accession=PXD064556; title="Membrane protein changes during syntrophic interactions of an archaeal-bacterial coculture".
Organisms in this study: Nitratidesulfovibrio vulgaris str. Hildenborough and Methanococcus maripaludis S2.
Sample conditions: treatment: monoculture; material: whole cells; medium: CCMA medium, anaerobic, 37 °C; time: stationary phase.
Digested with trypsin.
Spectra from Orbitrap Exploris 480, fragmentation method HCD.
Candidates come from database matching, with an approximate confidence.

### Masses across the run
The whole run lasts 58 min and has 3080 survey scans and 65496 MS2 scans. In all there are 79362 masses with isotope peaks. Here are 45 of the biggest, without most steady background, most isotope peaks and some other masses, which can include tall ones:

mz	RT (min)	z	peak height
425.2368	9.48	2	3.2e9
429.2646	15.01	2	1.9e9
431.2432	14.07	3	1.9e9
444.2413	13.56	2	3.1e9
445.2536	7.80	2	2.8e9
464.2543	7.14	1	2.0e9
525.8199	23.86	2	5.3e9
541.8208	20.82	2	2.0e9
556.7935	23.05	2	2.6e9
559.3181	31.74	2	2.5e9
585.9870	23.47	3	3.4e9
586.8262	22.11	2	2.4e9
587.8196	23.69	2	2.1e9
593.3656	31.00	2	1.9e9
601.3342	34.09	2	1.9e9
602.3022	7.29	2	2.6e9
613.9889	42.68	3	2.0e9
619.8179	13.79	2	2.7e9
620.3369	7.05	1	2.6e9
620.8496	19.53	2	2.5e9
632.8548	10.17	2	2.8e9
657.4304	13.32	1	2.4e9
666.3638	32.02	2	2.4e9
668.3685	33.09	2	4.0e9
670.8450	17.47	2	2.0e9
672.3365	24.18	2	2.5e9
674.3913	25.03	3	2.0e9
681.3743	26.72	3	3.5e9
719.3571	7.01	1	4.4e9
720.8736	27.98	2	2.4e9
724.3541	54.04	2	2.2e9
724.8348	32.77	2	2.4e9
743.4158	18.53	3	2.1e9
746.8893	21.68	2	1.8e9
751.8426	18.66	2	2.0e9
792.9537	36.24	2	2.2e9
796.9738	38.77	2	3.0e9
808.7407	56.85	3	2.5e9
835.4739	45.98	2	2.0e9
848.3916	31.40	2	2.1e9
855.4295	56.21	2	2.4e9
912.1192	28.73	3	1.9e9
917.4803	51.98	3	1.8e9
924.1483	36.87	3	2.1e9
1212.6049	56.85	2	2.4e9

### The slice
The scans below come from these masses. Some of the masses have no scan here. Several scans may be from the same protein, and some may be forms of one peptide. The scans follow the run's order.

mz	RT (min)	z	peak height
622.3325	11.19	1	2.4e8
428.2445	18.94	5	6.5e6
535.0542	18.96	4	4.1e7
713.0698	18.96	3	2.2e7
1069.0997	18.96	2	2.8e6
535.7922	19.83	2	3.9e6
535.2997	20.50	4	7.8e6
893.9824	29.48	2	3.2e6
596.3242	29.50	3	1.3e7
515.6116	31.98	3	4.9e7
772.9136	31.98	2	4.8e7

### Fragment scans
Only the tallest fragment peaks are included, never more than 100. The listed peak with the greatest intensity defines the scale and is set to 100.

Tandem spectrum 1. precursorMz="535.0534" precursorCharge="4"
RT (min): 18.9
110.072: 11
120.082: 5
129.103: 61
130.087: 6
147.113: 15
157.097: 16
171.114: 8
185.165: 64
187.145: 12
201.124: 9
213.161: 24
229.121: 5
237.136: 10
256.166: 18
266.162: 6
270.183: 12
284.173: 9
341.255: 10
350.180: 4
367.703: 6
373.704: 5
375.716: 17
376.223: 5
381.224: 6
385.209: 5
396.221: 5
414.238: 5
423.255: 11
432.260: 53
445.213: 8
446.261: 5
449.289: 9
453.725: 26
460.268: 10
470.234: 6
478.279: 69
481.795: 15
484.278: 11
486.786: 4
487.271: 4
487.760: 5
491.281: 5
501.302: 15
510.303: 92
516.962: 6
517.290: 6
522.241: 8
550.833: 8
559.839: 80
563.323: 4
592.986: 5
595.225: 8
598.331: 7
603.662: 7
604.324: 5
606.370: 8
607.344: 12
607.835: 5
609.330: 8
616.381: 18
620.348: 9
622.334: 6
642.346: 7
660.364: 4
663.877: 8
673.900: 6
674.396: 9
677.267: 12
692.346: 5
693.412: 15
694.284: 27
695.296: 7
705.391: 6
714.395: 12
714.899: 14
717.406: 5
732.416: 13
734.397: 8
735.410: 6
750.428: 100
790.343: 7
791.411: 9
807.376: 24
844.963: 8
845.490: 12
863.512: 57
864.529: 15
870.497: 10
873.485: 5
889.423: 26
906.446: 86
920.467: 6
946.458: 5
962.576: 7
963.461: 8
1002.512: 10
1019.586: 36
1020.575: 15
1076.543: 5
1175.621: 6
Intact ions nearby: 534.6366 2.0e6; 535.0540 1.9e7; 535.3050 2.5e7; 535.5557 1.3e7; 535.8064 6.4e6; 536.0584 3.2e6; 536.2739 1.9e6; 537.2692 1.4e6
Peak annotations:
* 110.072 = Imm-H
* 129.103 = y1-H2O
* 130.087 = y1-NH3
* 147.113 = y1
* 157.097 = internal VG
* 171.114 = internal LG
* 185.165 = a2
* 201.124 = internal DI-CO
* 213.161 = b2
* 229.121 = internal DI
* 237.136 = internal VH
* 256.166 = internal VGV
* 266.162 = y2-H2O
* 270.183 = internal IVG
* 284.173 = y2
* 367.703 = b7++
* 375.716 = y7++
* 381.224 = y3
* 385.209 = internal GDIV
* 423.255 = y8-H2O++
* 432.260 = y8++
* 445.213 = b9-NH3++
* 449.289 = b4
* 453.725 = b9++
* 460.268 = y4-H2O
* 478.279 = y4
* 481.795 = y9++
* 501.302 = y10-H2O++
* 510.303 = y10++
* 550.833 = y11-H2O++
* 559.839 = y11++
* 606.370 = y5
* 609.330 = y18+++
* 616.381 = y12++
* 620.348 = b6
* 642.346 = y19+++
* 673.900 = y13++
* 674.396 = y13++ isotope
* 693.412 = y6
* 714.395 = b15-NH3++
* 714.899 = b15-NH3++ isotope
* 732.416 = y7-H2O
* 734.397 = b7
* 750.428 = y7
* 791.411 = b8
* 844.963 = y17++
* 845.490 = y8-H2O
* 863.512 = y8
* 889.423 = b9-NH3
* 906.446 = b9
* 962.576 = y9
* 1002.512 = b10-NH3
* 1175.621 = b12
Best candidate: VIVHGNNGDIVGVLGSKPPHK
Reliability: 99%

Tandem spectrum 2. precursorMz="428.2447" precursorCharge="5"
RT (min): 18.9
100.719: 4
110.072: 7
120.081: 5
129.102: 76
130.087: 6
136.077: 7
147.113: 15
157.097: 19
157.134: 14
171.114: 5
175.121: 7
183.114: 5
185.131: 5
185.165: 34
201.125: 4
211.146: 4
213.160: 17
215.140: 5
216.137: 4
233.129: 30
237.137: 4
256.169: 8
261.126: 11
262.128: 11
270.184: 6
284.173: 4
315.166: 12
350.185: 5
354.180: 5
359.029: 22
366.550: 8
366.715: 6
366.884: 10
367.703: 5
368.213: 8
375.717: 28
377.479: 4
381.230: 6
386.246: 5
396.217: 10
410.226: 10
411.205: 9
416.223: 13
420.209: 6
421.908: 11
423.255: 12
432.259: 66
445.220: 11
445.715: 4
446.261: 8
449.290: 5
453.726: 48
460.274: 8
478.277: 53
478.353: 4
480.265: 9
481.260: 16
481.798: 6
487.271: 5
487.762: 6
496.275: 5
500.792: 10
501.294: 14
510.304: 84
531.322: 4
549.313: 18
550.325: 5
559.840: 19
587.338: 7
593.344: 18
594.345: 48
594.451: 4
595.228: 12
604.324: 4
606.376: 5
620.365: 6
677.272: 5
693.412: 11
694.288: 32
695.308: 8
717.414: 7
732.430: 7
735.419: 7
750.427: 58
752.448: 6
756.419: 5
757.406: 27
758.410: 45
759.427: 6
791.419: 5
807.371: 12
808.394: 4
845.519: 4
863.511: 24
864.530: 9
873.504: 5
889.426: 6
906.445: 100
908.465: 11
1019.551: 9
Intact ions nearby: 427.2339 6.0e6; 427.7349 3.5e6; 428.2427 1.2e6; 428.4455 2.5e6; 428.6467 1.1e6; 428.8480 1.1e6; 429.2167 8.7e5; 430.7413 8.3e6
Same neutral mass as scan 1, in a different charge state and at about the same time. Shared peaks include that scan's y6, y7, y7++, y8, y8++, y9++, y10++ and y11++.
Peak annotations:
* 110.072 = Imm-H
* 129.102 = y1-H2O
* 130.087 = y1-NH3
* 147.113 = y1
* 157.097 = internal VG
* 171.114 = internal LG
* 185.165 = a2
* 213.160 = b2
* 237.137 = internal VH
* 256.169 = internal VGV
* 270.184 = internal IVG
* 284.173 = y2
* 366.715 = y7-H2O++
* 367.703 = b7++
* 375.717 = y7++
* 381.230 = y3
* 396.217 = b8++
* 423.255 = y8-H2O++
* 432.259 = y8++
* 445.220 = b9-NH3++
* 449.290 = b4
* 453.726 = b9++
* 478.277 = y4
* 481.798 = y9++
* 501.294 = y10-H2O++
* 510.304 = y10++
* 559.840 = y11++
* 606.376 = y5
* 693.412 = y6
* 750.427 = y7
* 757.406 = b16-H2O++
* 759.427 = y15++
* 791.419 = b8
* 863.511 = y8
* 889.426 = b9-NH3
* 906.445 = b9
* 1019.551 = y20++
Best candidate: VIVHGNNGDIVGVLGSKPPHK
Reliability: 99%

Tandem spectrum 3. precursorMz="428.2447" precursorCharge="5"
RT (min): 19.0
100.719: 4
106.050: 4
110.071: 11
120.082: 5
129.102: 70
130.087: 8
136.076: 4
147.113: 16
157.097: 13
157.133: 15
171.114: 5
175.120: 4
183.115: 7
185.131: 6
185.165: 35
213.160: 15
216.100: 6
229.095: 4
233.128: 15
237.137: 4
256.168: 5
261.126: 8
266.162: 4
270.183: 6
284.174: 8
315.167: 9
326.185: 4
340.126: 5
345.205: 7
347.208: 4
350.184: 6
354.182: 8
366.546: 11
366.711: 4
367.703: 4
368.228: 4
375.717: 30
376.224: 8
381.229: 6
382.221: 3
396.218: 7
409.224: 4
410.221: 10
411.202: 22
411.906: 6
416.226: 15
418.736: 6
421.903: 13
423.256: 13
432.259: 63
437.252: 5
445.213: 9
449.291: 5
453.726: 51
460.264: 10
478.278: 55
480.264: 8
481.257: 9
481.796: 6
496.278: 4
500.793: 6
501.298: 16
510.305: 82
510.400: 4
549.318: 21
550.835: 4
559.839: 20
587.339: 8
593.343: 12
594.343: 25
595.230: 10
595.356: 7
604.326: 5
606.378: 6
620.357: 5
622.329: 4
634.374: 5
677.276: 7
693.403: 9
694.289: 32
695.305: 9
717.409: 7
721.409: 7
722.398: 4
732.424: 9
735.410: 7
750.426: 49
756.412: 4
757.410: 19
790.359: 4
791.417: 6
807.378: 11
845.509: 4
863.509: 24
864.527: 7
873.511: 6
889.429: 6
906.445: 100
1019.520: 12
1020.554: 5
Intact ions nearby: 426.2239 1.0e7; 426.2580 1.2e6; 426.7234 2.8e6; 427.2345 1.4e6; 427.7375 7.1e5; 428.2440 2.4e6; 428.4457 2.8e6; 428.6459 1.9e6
Same precursor as scan 2 and at about the same time. Shared peaks include scan 2's y6, y7, y7++, y8, y8++, y9++, y10++ and y11++.
Peak annotations:
* 110.071 = Imm-H
* 129.102 = y1-H2O
* 130.087 = y1-NH3
* 147.113 = y1
* 157.097 = internal VG
* 171.114 = internal LG
* 185.165 = a2
* 213.160 = b2
* 229.095 = internal NN
* 237.137 = internal VH
* 256.168 = internal VGV
* 266.162 = y2-H2O
* 270.183 = internal IVG
* 284.174 = y2
* 347.208 = y6++
* 366.711 = y7-H2O++
* 367.703 = b7++
* 375.717 = y7++
* 381.229 = y3
* 396.218 = b8++
* 423.256 = y8-H2O++
* 432.259 = y8++
* 445.213 = b9-NH3++
* 449.291 = b4
* 453.726 = b9++
* 478.278 = y4
* 481.796 = y9++
* 501.298 = y10-H2O++
* 510.305 = y10++
* 550.835 = y11-H2O++
* 559.839 = y11++
* 606.378 = y5
* 620.357 = b6
* 693.403 = y6
* 732.424 = y7-H2O
* 750.426 = y7
* 757.410 = b16-H2O++
* 791.417 = b8
* 845.509 = y8-H2O
* 863.509 = y8
* 889.429 = b9-NH3
* 906.445 = b9
* 1019.520 = b10
Best candidate: VIVHGNNGDIVGVLGSKPPHK
Reliability: 99%

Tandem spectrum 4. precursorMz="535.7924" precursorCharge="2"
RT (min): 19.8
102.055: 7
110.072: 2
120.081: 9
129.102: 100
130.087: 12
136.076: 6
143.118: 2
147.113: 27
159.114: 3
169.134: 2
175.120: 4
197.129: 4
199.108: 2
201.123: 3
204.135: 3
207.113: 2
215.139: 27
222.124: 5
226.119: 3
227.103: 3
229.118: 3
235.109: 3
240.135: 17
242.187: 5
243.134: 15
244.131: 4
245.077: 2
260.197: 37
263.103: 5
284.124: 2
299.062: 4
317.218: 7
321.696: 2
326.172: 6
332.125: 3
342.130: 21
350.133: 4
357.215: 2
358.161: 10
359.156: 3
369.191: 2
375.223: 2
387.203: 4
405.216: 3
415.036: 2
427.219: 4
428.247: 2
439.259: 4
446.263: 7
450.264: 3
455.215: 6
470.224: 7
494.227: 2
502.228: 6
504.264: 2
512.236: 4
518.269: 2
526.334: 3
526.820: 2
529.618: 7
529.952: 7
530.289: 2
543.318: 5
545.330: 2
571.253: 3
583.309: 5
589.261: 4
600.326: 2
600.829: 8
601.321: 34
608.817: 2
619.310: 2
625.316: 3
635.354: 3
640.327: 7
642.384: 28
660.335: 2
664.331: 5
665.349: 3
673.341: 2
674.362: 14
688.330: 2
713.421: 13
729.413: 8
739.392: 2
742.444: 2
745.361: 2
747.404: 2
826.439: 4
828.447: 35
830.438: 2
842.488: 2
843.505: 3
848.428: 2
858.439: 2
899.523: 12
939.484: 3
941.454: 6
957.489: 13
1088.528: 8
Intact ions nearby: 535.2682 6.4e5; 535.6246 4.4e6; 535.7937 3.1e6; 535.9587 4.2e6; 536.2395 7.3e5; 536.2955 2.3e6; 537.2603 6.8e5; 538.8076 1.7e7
Peak annotations:
* 102.055 = Imm-E
* 129.102 = y1-H2O
* 130.087 = y1-NH3
* 147.113 = y1
* 204.135 = y2
* 215.139 = a2
* 243.134 = b2
* 284.124 = internal DAP
* 317.218 = y3
* 321.696 = y6++
* 326.172 = internal PVE
* 357.215 = y7++
* 358.161 = b3
* 428.247 = y4-H2O
* 439.259 = internal PVEL
* 446.263 = y4
* 545.330 = y5
* 625.316 = b6
* 642.384 = y6
* 713.421 = y7
* 828.447 = y8
* 939.484 = y9-H2O
* 957.489 = y9
Best candidate: LEDAPVELGK
Reliability: 99%
Likely interfering peptide: EKFDSVGLKPEDIK (3+, m/z 535.63): y2 260.197, y3 375.223, b3 405.216, y4 504.264, y5 601.321, y6 729.413, y8 899.523

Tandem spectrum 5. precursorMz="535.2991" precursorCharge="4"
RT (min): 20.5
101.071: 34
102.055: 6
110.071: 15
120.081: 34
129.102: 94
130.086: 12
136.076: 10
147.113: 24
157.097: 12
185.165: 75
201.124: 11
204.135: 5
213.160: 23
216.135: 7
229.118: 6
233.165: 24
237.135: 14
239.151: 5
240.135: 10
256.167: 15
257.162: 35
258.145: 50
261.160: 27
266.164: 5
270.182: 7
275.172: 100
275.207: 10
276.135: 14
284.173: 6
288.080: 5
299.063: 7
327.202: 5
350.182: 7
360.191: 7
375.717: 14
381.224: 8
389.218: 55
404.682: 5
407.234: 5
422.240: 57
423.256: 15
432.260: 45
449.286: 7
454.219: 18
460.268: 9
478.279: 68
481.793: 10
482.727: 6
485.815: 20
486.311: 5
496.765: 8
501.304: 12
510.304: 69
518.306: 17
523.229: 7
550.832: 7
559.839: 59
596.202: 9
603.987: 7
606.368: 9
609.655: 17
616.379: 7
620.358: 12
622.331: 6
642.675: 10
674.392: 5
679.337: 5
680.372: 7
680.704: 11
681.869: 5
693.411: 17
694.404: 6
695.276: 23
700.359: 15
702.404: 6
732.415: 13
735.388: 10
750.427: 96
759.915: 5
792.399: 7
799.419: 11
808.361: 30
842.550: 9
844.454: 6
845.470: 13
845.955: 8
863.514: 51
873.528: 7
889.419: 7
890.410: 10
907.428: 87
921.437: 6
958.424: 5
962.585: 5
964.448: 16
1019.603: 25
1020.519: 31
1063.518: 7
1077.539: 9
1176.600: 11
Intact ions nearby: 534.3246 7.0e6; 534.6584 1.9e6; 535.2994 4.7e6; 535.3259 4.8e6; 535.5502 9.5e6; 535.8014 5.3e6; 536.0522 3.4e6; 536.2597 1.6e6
Against scan 2, this peptide measures about 0.98 Da heavier. The peaks in common include that scan's y6, y7, y7++, y8, y8++, y9++, y10++ and y11++. Shifted by that mass, divided by the ion's charge: that scan's b8 to 792.399, b9 to 907.428, b9++ to 454.219, y15++ to 759.915.
Peak annotations:
* 110.071 = Imm-H
* 129.102 = y1-H2O
* 130.086 = y1-NH3
* 147.113 = y1
* 157.097 = internal VG
* 185.165 = a2
* 201.124 = internal DI-CO
* 213.160 = b2
* 216.135 = internal SK
* 229.118 = internal DI
* 237.135 = internal VH
* 240.135 = internal LGS-H2O
* 256.167 = internal VGV
* 258.145 = internal LGS
* 266.164 = y2-H2O
* 270.182 = internal IVG
* 284.173 = y2
* 288.080 = internal N(deam)GD
* 327.202 = internal GVLG
* 375.717 = y7++
* 381.224 = y3
* 423.256 = y8-H2O++
* 432.260 = y8++
* 449.286 = b4
* 454.219 = b9++
* 460.268 = y4-H2O
* 478.279 = y4
* 481.793 = y9++
* 501.304 = y10-H2O++
* 510.304 = y10++
* 550.832 = y11-H2O++
* 559.839 = y11++
* 606.368 = y5
* 609.655 = y18+++
* 616.379 = y12++
* 620.358 = b6
* 642.675 = y19+++
* 680.372 = y20+++
* 680.704 = y20+++ isotope
* 693.411 = y6
* 702.404 = y14++
* 732.415 = y7-H2O
* 735.388 = b7
* 750.427 = y7
* 759.915 = y15++
* 792.399 = b8
* 863.514 = y8
* 889.419 = b9-H2O
* 890.410 = b9-NH3
* 907.428 = b9
* 962.585 = y9
* 1019.603 = y10
* 1020.519 = b10
* 1176.600 = b12
Best candidate: VIVHGNN(deam)GDIVGVLGSKPPHK
Reliability: 98%

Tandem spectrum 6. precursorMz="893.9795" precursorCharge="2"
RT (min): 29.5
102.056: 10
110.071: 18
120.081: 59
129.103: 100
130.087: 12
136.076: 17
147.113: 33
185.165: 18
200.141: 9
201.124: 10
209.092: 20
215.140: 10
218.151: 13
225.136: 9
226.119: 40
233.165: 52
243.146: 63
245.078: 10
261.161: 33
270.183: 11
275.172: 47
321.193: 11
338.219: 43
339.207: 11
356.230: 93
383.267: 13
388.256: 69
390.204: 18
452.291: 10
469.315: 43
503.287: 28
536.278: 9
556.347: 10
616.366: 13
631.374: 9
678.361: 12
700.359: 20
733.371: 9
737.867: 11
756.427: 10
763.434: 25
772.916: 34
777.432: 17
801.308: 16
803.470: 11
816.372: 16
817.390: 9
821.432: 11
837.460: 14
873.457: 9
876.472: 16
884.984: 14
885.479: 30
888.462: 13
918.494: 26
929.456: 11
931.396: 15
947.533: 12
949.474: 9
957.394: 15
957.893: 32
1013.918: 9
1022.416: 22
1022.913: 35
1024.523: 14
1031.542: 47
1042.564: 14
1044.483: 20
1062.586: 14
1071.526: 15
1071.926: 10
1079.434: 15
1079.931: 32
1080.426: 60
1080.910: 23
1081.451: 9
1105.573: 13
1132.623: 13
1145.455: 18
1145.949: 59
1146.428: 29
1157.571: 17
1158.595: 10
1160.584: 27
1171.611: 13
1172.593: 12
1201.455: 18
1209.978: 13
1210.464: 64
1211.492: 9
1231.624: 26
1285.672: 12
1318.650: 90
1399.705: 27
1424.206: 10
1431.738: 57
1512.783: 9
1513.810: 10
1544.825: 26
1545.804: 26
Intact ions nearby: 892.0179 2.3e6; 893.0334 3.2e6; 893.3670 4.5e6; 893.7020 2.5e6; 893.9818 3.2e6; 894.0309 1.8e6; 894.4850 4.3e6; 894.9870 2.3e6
Peak annotations:
* 102.056 = Imm-E
* 110.071 = Imm-H
* 120.081 = Imm-F
* 129.103 = y1-H2O
* 130.087 = y1-NH3
* 147.113 = y1
* 200.141 = y2-H2O
* 201.124 = y2-NH3
* 218.151 = y2
* 225.136 = b2-H2O
* 226.119 = b2-NH3
* 233.165 = internal FI-CO
* 243.146 = b2
* 261.161 = internal FI
* 275.172 = y3
* 338.219 = b3-H2O
* 339.207 = b3-NH3
* 356.230 = b3
* 388.256 = y4
* 452.291 = b4-NH3
* 469.315 = b4
* 503.287 = y5
* 556.347 = b5
* 616.366 = y6
* 700.359 = b12++
* 756.427 = b7
* 763.434 = y7
* 772.916 = y14++
* 876.472 = b8-NH3
* 884.984 = p-H2O++
* 885.479 = p-NH3++
* 1024.523 = b9
* 1031.542 = y9
* 1160.584 = y10
* 1171.611 = b10
* 1231.624 = y11
* 1318.650 = y12
* 1399.705 = b12
* 1431.738 = y13
* 1512.783 = b13
* 1544.825 = y14
Best candidate: NKLISAEHMFIDIGAK
Reliability: 99%

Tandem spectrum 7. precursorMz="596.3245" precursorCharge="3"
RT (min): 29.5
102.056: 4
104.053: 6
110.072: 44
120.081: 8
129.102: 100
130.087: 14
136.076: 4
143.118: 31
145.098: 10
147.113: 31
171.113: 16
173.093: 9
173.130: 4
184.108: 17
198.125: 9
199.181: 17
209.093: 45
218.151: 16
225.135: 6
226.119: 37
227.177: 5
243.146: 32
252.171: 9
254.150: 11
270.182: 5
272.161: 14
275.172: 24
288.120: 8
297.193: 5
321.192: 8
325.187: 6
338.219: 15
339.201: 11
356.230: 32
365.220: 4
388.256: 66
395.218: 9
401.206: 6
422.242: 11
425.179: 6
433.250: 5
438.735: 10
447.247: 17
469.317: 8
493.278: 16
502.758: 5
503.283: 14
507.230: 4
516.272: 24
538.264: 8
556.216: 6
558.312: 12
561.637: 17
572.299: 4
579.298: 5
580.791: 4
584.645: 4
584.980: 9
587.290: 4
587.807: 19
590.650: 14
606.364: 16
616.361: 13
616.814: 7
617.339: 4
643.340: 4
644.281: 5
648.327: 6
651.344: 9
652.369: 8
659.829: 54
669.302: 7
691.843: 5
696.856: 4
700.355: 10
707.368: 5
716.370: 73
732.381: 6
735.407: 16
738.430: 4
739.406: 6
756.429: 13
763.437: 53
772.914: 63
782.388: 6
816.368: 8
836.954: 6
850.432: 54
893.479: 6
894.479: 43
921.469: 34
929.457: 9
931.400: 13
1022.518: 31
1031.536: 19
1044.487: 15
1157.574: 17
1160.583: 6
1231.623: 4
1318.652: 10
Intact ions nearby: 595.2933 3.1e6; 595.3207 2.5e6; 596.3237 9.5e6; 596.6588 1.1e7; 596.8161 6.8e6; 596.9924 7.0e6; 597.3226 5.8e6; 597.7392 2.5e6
Same neutral mass as scan 6, in a different charge state and at about the same time. Recurring here: scan 6's y4, y5, y7, y9, y10, y11, y12 and y14++.
Peak annotations:
* 102.056 = Imm-E
* 104.053 = Imm-M
* 110.072 = Imm-H
* 120.081 = Imm-F
* 129.102 = y1-H2O
* 130.087 = y1-NH3
* 147.113 = y1
* 199.181 = internal LI-CO
* 218.151 = y2
* 225.135 = b2-H2O
* 226.119 = b2-NH3
* 227.177 = internal LI
* 243.146 = b2
* 275.172 = y3
* 288.120 = internal SAE
* 338.219 = b3-H2O
* 339.201 = b3-NH3
* 356.230 = b3
* 388.256 = y4
* 401.206 = internal ISAE
* 425.179 = internal SAEH
* 438.735 = b8-NH3++
* 447.247 = b8++
* 469.317 = b4
* 503.283 = y5
* 507.230 = internal MFID
* 516.272 = y9++
* 558.312 = y15+++
* 580.791 = y10++
* 590.650 = p-NH3+++
* 659.829 = y12++
* 691.843 = b12-NH3++
* 700.355 = b12++
* 707.368 = y13-H2O++
* 716.370 = y13++
* 739.406 = b7-NH3
* 756.429 = b7
* 763.437 = y7
* 772.914 = y14++
* 836.954 = y15++
* 893.479 = b8
* 894.479 = y8
* 1031.536 = y9
* 1160.583 = y10
* 1231.623 = y11
* 1318.652 = y12
Best candidate: NKLISAEHMFIDIGAK
Reliability: 99%
Likely interfering peptide: GLTADEIAGFAK (2+, m/z 596.82): b2 171.113, b3 272.161, y3 365.220, y4 422.242, y5 493.278, y6 606.364, y7 735.407, y8 850.432, y9 921.469, y10 1022.518

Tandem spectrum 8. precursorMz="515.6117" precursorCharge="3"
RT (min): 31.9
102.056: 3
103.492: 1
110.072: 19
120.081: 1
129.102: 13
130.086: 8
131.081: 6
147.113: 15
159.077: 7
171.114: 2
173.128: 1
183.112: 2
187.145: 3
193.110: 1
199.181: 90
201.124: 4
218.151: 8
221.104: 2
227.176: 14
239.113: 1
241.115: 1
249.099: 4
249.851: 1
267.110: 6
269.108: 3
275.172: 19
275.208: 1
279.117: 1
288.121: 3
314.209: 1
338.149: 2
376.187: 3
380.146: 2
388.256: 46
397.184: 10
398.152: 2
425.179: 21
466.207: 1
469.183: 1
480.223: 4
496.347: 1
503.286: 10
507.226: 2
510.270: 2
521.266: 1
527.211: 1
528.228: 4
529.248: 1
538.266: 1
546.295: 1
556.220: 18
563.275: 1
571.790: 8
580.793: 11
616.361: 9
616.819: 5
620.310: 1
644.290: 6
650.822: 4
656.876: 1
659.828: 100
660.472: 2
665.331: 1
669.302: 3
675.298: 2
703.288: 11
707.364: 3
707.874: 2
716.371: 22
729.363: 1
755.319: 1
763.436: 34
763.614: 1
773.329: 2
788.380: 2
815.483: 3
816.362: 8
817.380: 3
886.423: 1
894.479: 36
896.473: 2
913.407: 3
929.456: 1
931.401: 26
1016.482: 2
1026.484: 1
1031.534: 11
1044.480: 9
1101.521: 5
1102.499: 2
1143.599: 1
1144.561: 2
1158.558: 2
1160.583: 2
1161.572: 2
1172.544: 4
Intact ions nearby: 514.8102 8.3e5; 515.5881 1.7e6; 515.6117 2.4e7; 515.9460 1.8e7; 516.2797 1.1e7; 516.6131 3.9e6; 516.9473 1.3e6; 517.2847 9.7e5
Against scan 6, the neutral mass is about 242.13 Da lighter. Shared peaks include that scan's y1, y2, y3, y4, y5, y7, y9 and y10. Moved by the same mass: that scan's b5 to 314.209 (b3 here).
Peak annotations:
* 102.056 = Imm-E
* 110.072 = Imm-H
* 120.081 = Imm-F
* 129.102 = y1-H2O
* 130.086 = y1-NH3
* 131.081 = internal SA-CO
* 147.113 = y1
* 159.077 = internal SA
* 171.114 = internal IG
* 199.181 = a2
* 201.124 = y2-NH3
* 218.151 = y2
* 227.176 = b2
* 239.113 = internal EH-CO
* 241.115 = internal HM-CO
* 249.099 = internal EH-H2O
* 267.110 = internal EH
* 269.108 = internal HM
* 275.172 = y3
* 279.117 = internal MF
* 288.121 = internal SAE
* 314.209 = b3
* 338.149 = internal AEH
* 376.187 = internal FID
* 388.256 = y4
* 398.152 = internal EHM
* 425.179 = internal SAEH
* 503.286 = y5
* 507.226 = internal MFID
* 571.790 = y10-H2O++
* 580.793 = y10++
* 650.822 = y12-H2O++
* 659.828 = y12++
* 707.364 = y13-H2O++
* 716.371 = y13++
* 763.436 = y7
* 894.479 = y8
* 929.456 = b8
* 1031.534 = y9
* 1160.583 = y10
Best candidate: LISAEHMFIDIGAK
Reliability: 99%

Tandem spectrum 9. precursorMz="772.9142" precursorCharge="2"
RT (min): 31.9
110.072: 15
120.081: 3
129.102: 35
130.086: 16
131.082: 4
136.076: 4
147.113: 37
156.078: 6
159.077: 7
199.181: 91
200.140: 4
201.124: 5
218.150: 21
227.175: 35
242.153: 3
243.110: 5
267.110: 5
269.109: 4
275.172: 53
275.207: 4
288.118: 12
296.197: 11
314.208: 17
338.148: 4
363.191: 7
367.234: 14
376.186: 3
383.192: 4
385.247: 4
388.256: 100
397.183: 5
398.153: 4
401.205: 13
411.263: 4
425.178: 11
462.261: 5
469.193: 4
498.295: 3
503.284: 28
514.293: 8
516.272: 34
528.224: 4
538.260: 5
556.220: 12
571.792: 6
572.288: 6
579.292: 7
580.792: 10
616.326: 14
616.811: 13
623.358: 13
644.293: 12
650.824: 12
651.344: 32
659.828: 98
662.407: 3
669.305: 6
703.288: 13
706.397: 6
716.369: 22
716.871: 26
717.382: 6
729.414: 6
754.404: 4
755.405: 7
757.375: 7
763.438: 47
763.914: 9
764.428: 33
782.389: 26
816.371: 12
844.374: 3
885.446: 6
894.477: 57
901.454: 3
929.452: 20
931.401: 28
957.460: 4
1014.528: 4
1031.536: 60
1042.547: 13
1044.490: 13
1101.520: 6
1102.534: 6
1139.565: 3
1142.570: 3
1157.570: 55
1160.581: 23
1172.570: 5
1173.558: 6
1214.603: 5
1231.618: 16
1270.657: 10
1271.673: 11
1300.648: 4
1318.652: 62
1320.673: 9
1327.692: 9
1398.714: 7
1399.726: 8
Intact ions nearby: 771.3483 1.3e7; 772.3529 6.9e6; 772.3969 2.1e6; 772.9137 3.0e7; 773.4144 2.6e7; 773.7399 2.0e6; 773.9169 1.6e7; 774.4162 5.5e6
Same neutral mass as scan 8, in a different charge state and at about the same time. Recurring here: scan 8's y5, y7, y8, y9, y10, y10++, y12++ and y13++.
Peak annotations:
* 110.072 = Imm-H
* 120.081 = Imm-F
* 129.102 = y1-H2O
* 130.086 = y1-NH3
* 131.082 = internal SA-CO
* 147.113 = y1
* 159.077 = internal SA
* 199.181 = a2
* 200.140 = y2-H2O
* 201.124 = y2-NH3
* 218.150 = y2
* 227.175 = b2
* 242.153 = internal IGA
* 267.110 = internal EH
* 269.109 = internal HM
* 275.172 = y3
* 288.118 = internal SAE
* 296.197 = b3-H2O
* 314.208 = b3
* 338.148 = internal AEH
* 367.234 = b4-H2O
* 376.186 = internal FID
* 385.247 = b4
* 388.256 = y4
* 398.153 = internal EHM
* 401.205 = internal ISAE
* 425.178 = internal SAEH
* 503.284 = y5
* 514.293 = b5
* 516.272 = y9++
* 571.792 = y10-H2O++
* 572.288 = y10-NH3++
* 579.292 = b10++
* 580.792 = y10++
* 650.824 = y12-H2O++
* 651.344 = b6
* 659.828 = y12++
* 716.369 = y13++
* 716.871 = y13++ isotope
* 763.438 = y7
* 763.914 = p-H2O++
* 782.389 = b7
* 894.477 = y8
* 929.452 = b8
* 1031.536 = y9
* 1042.547 = b9
* 1139.565 = b10-H2O
* 1142.570 = y10-H2O
* 1157.570 = b10
* 1160.581 = y10
* 1214.603 = y11-NH3
* 1231.618 = y11
* 1270.657 = b11
* 1300.648 = y12-H2O
* 1318.652 = y12
* 1398.714 = b13
* 1399.726 = b13 isotope
Best candidate: LISAEHMFIDIGAK
Reliability: 99%

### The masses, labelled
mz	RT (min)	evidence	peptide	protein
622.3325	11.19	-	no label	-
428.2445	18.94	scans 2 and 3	VIVHGNNGDIVGVLGSKPPHK	Endoglucanase (Q6LY75)
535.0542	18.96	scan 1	VIVHGNNGDIVGVLGSKPPHK	Endoglucanase (Q6LY75)
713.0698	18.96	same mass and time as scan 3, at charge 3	VIVHGNNGDIVGVLGSKPPHK	Endoglucanase (Q6LY75)
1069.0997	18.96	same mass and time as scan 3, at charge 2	VIVHGNNGDIVGVLGSKPPHK	Endoglucanase (Q6LY75)
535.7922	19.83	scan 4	LEDAPVELGK	Endoglucanase (Q6LY75)
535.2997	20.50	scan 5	VIVHGNN(deam)GDIVGVLGSKPPHK	Endoglucanase (Q6LY75)
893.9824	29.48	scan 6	NKLISAEHMFIDIGAK	Endoglucanase (Q6LY75)
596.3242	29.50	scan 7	NKLISAEHMFIDIGAK	Endoglucanase (Q6LY75)
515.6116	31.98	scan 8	LISAEHMFIDIGAK	Endoglucanase (Q6LY75)
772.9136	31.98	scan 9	LISAEHMFIDIGAK	Endoglucanase (Q6LY75)

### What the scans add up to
- Scans 1, 2, 3, 4, 5, 6, 7, 8 and 9: 4 peptides of Endoglucanase (MMP1116, Q6LY75). These scans cover residues 97-117, 124-139 and 242-251 of its 350 residues.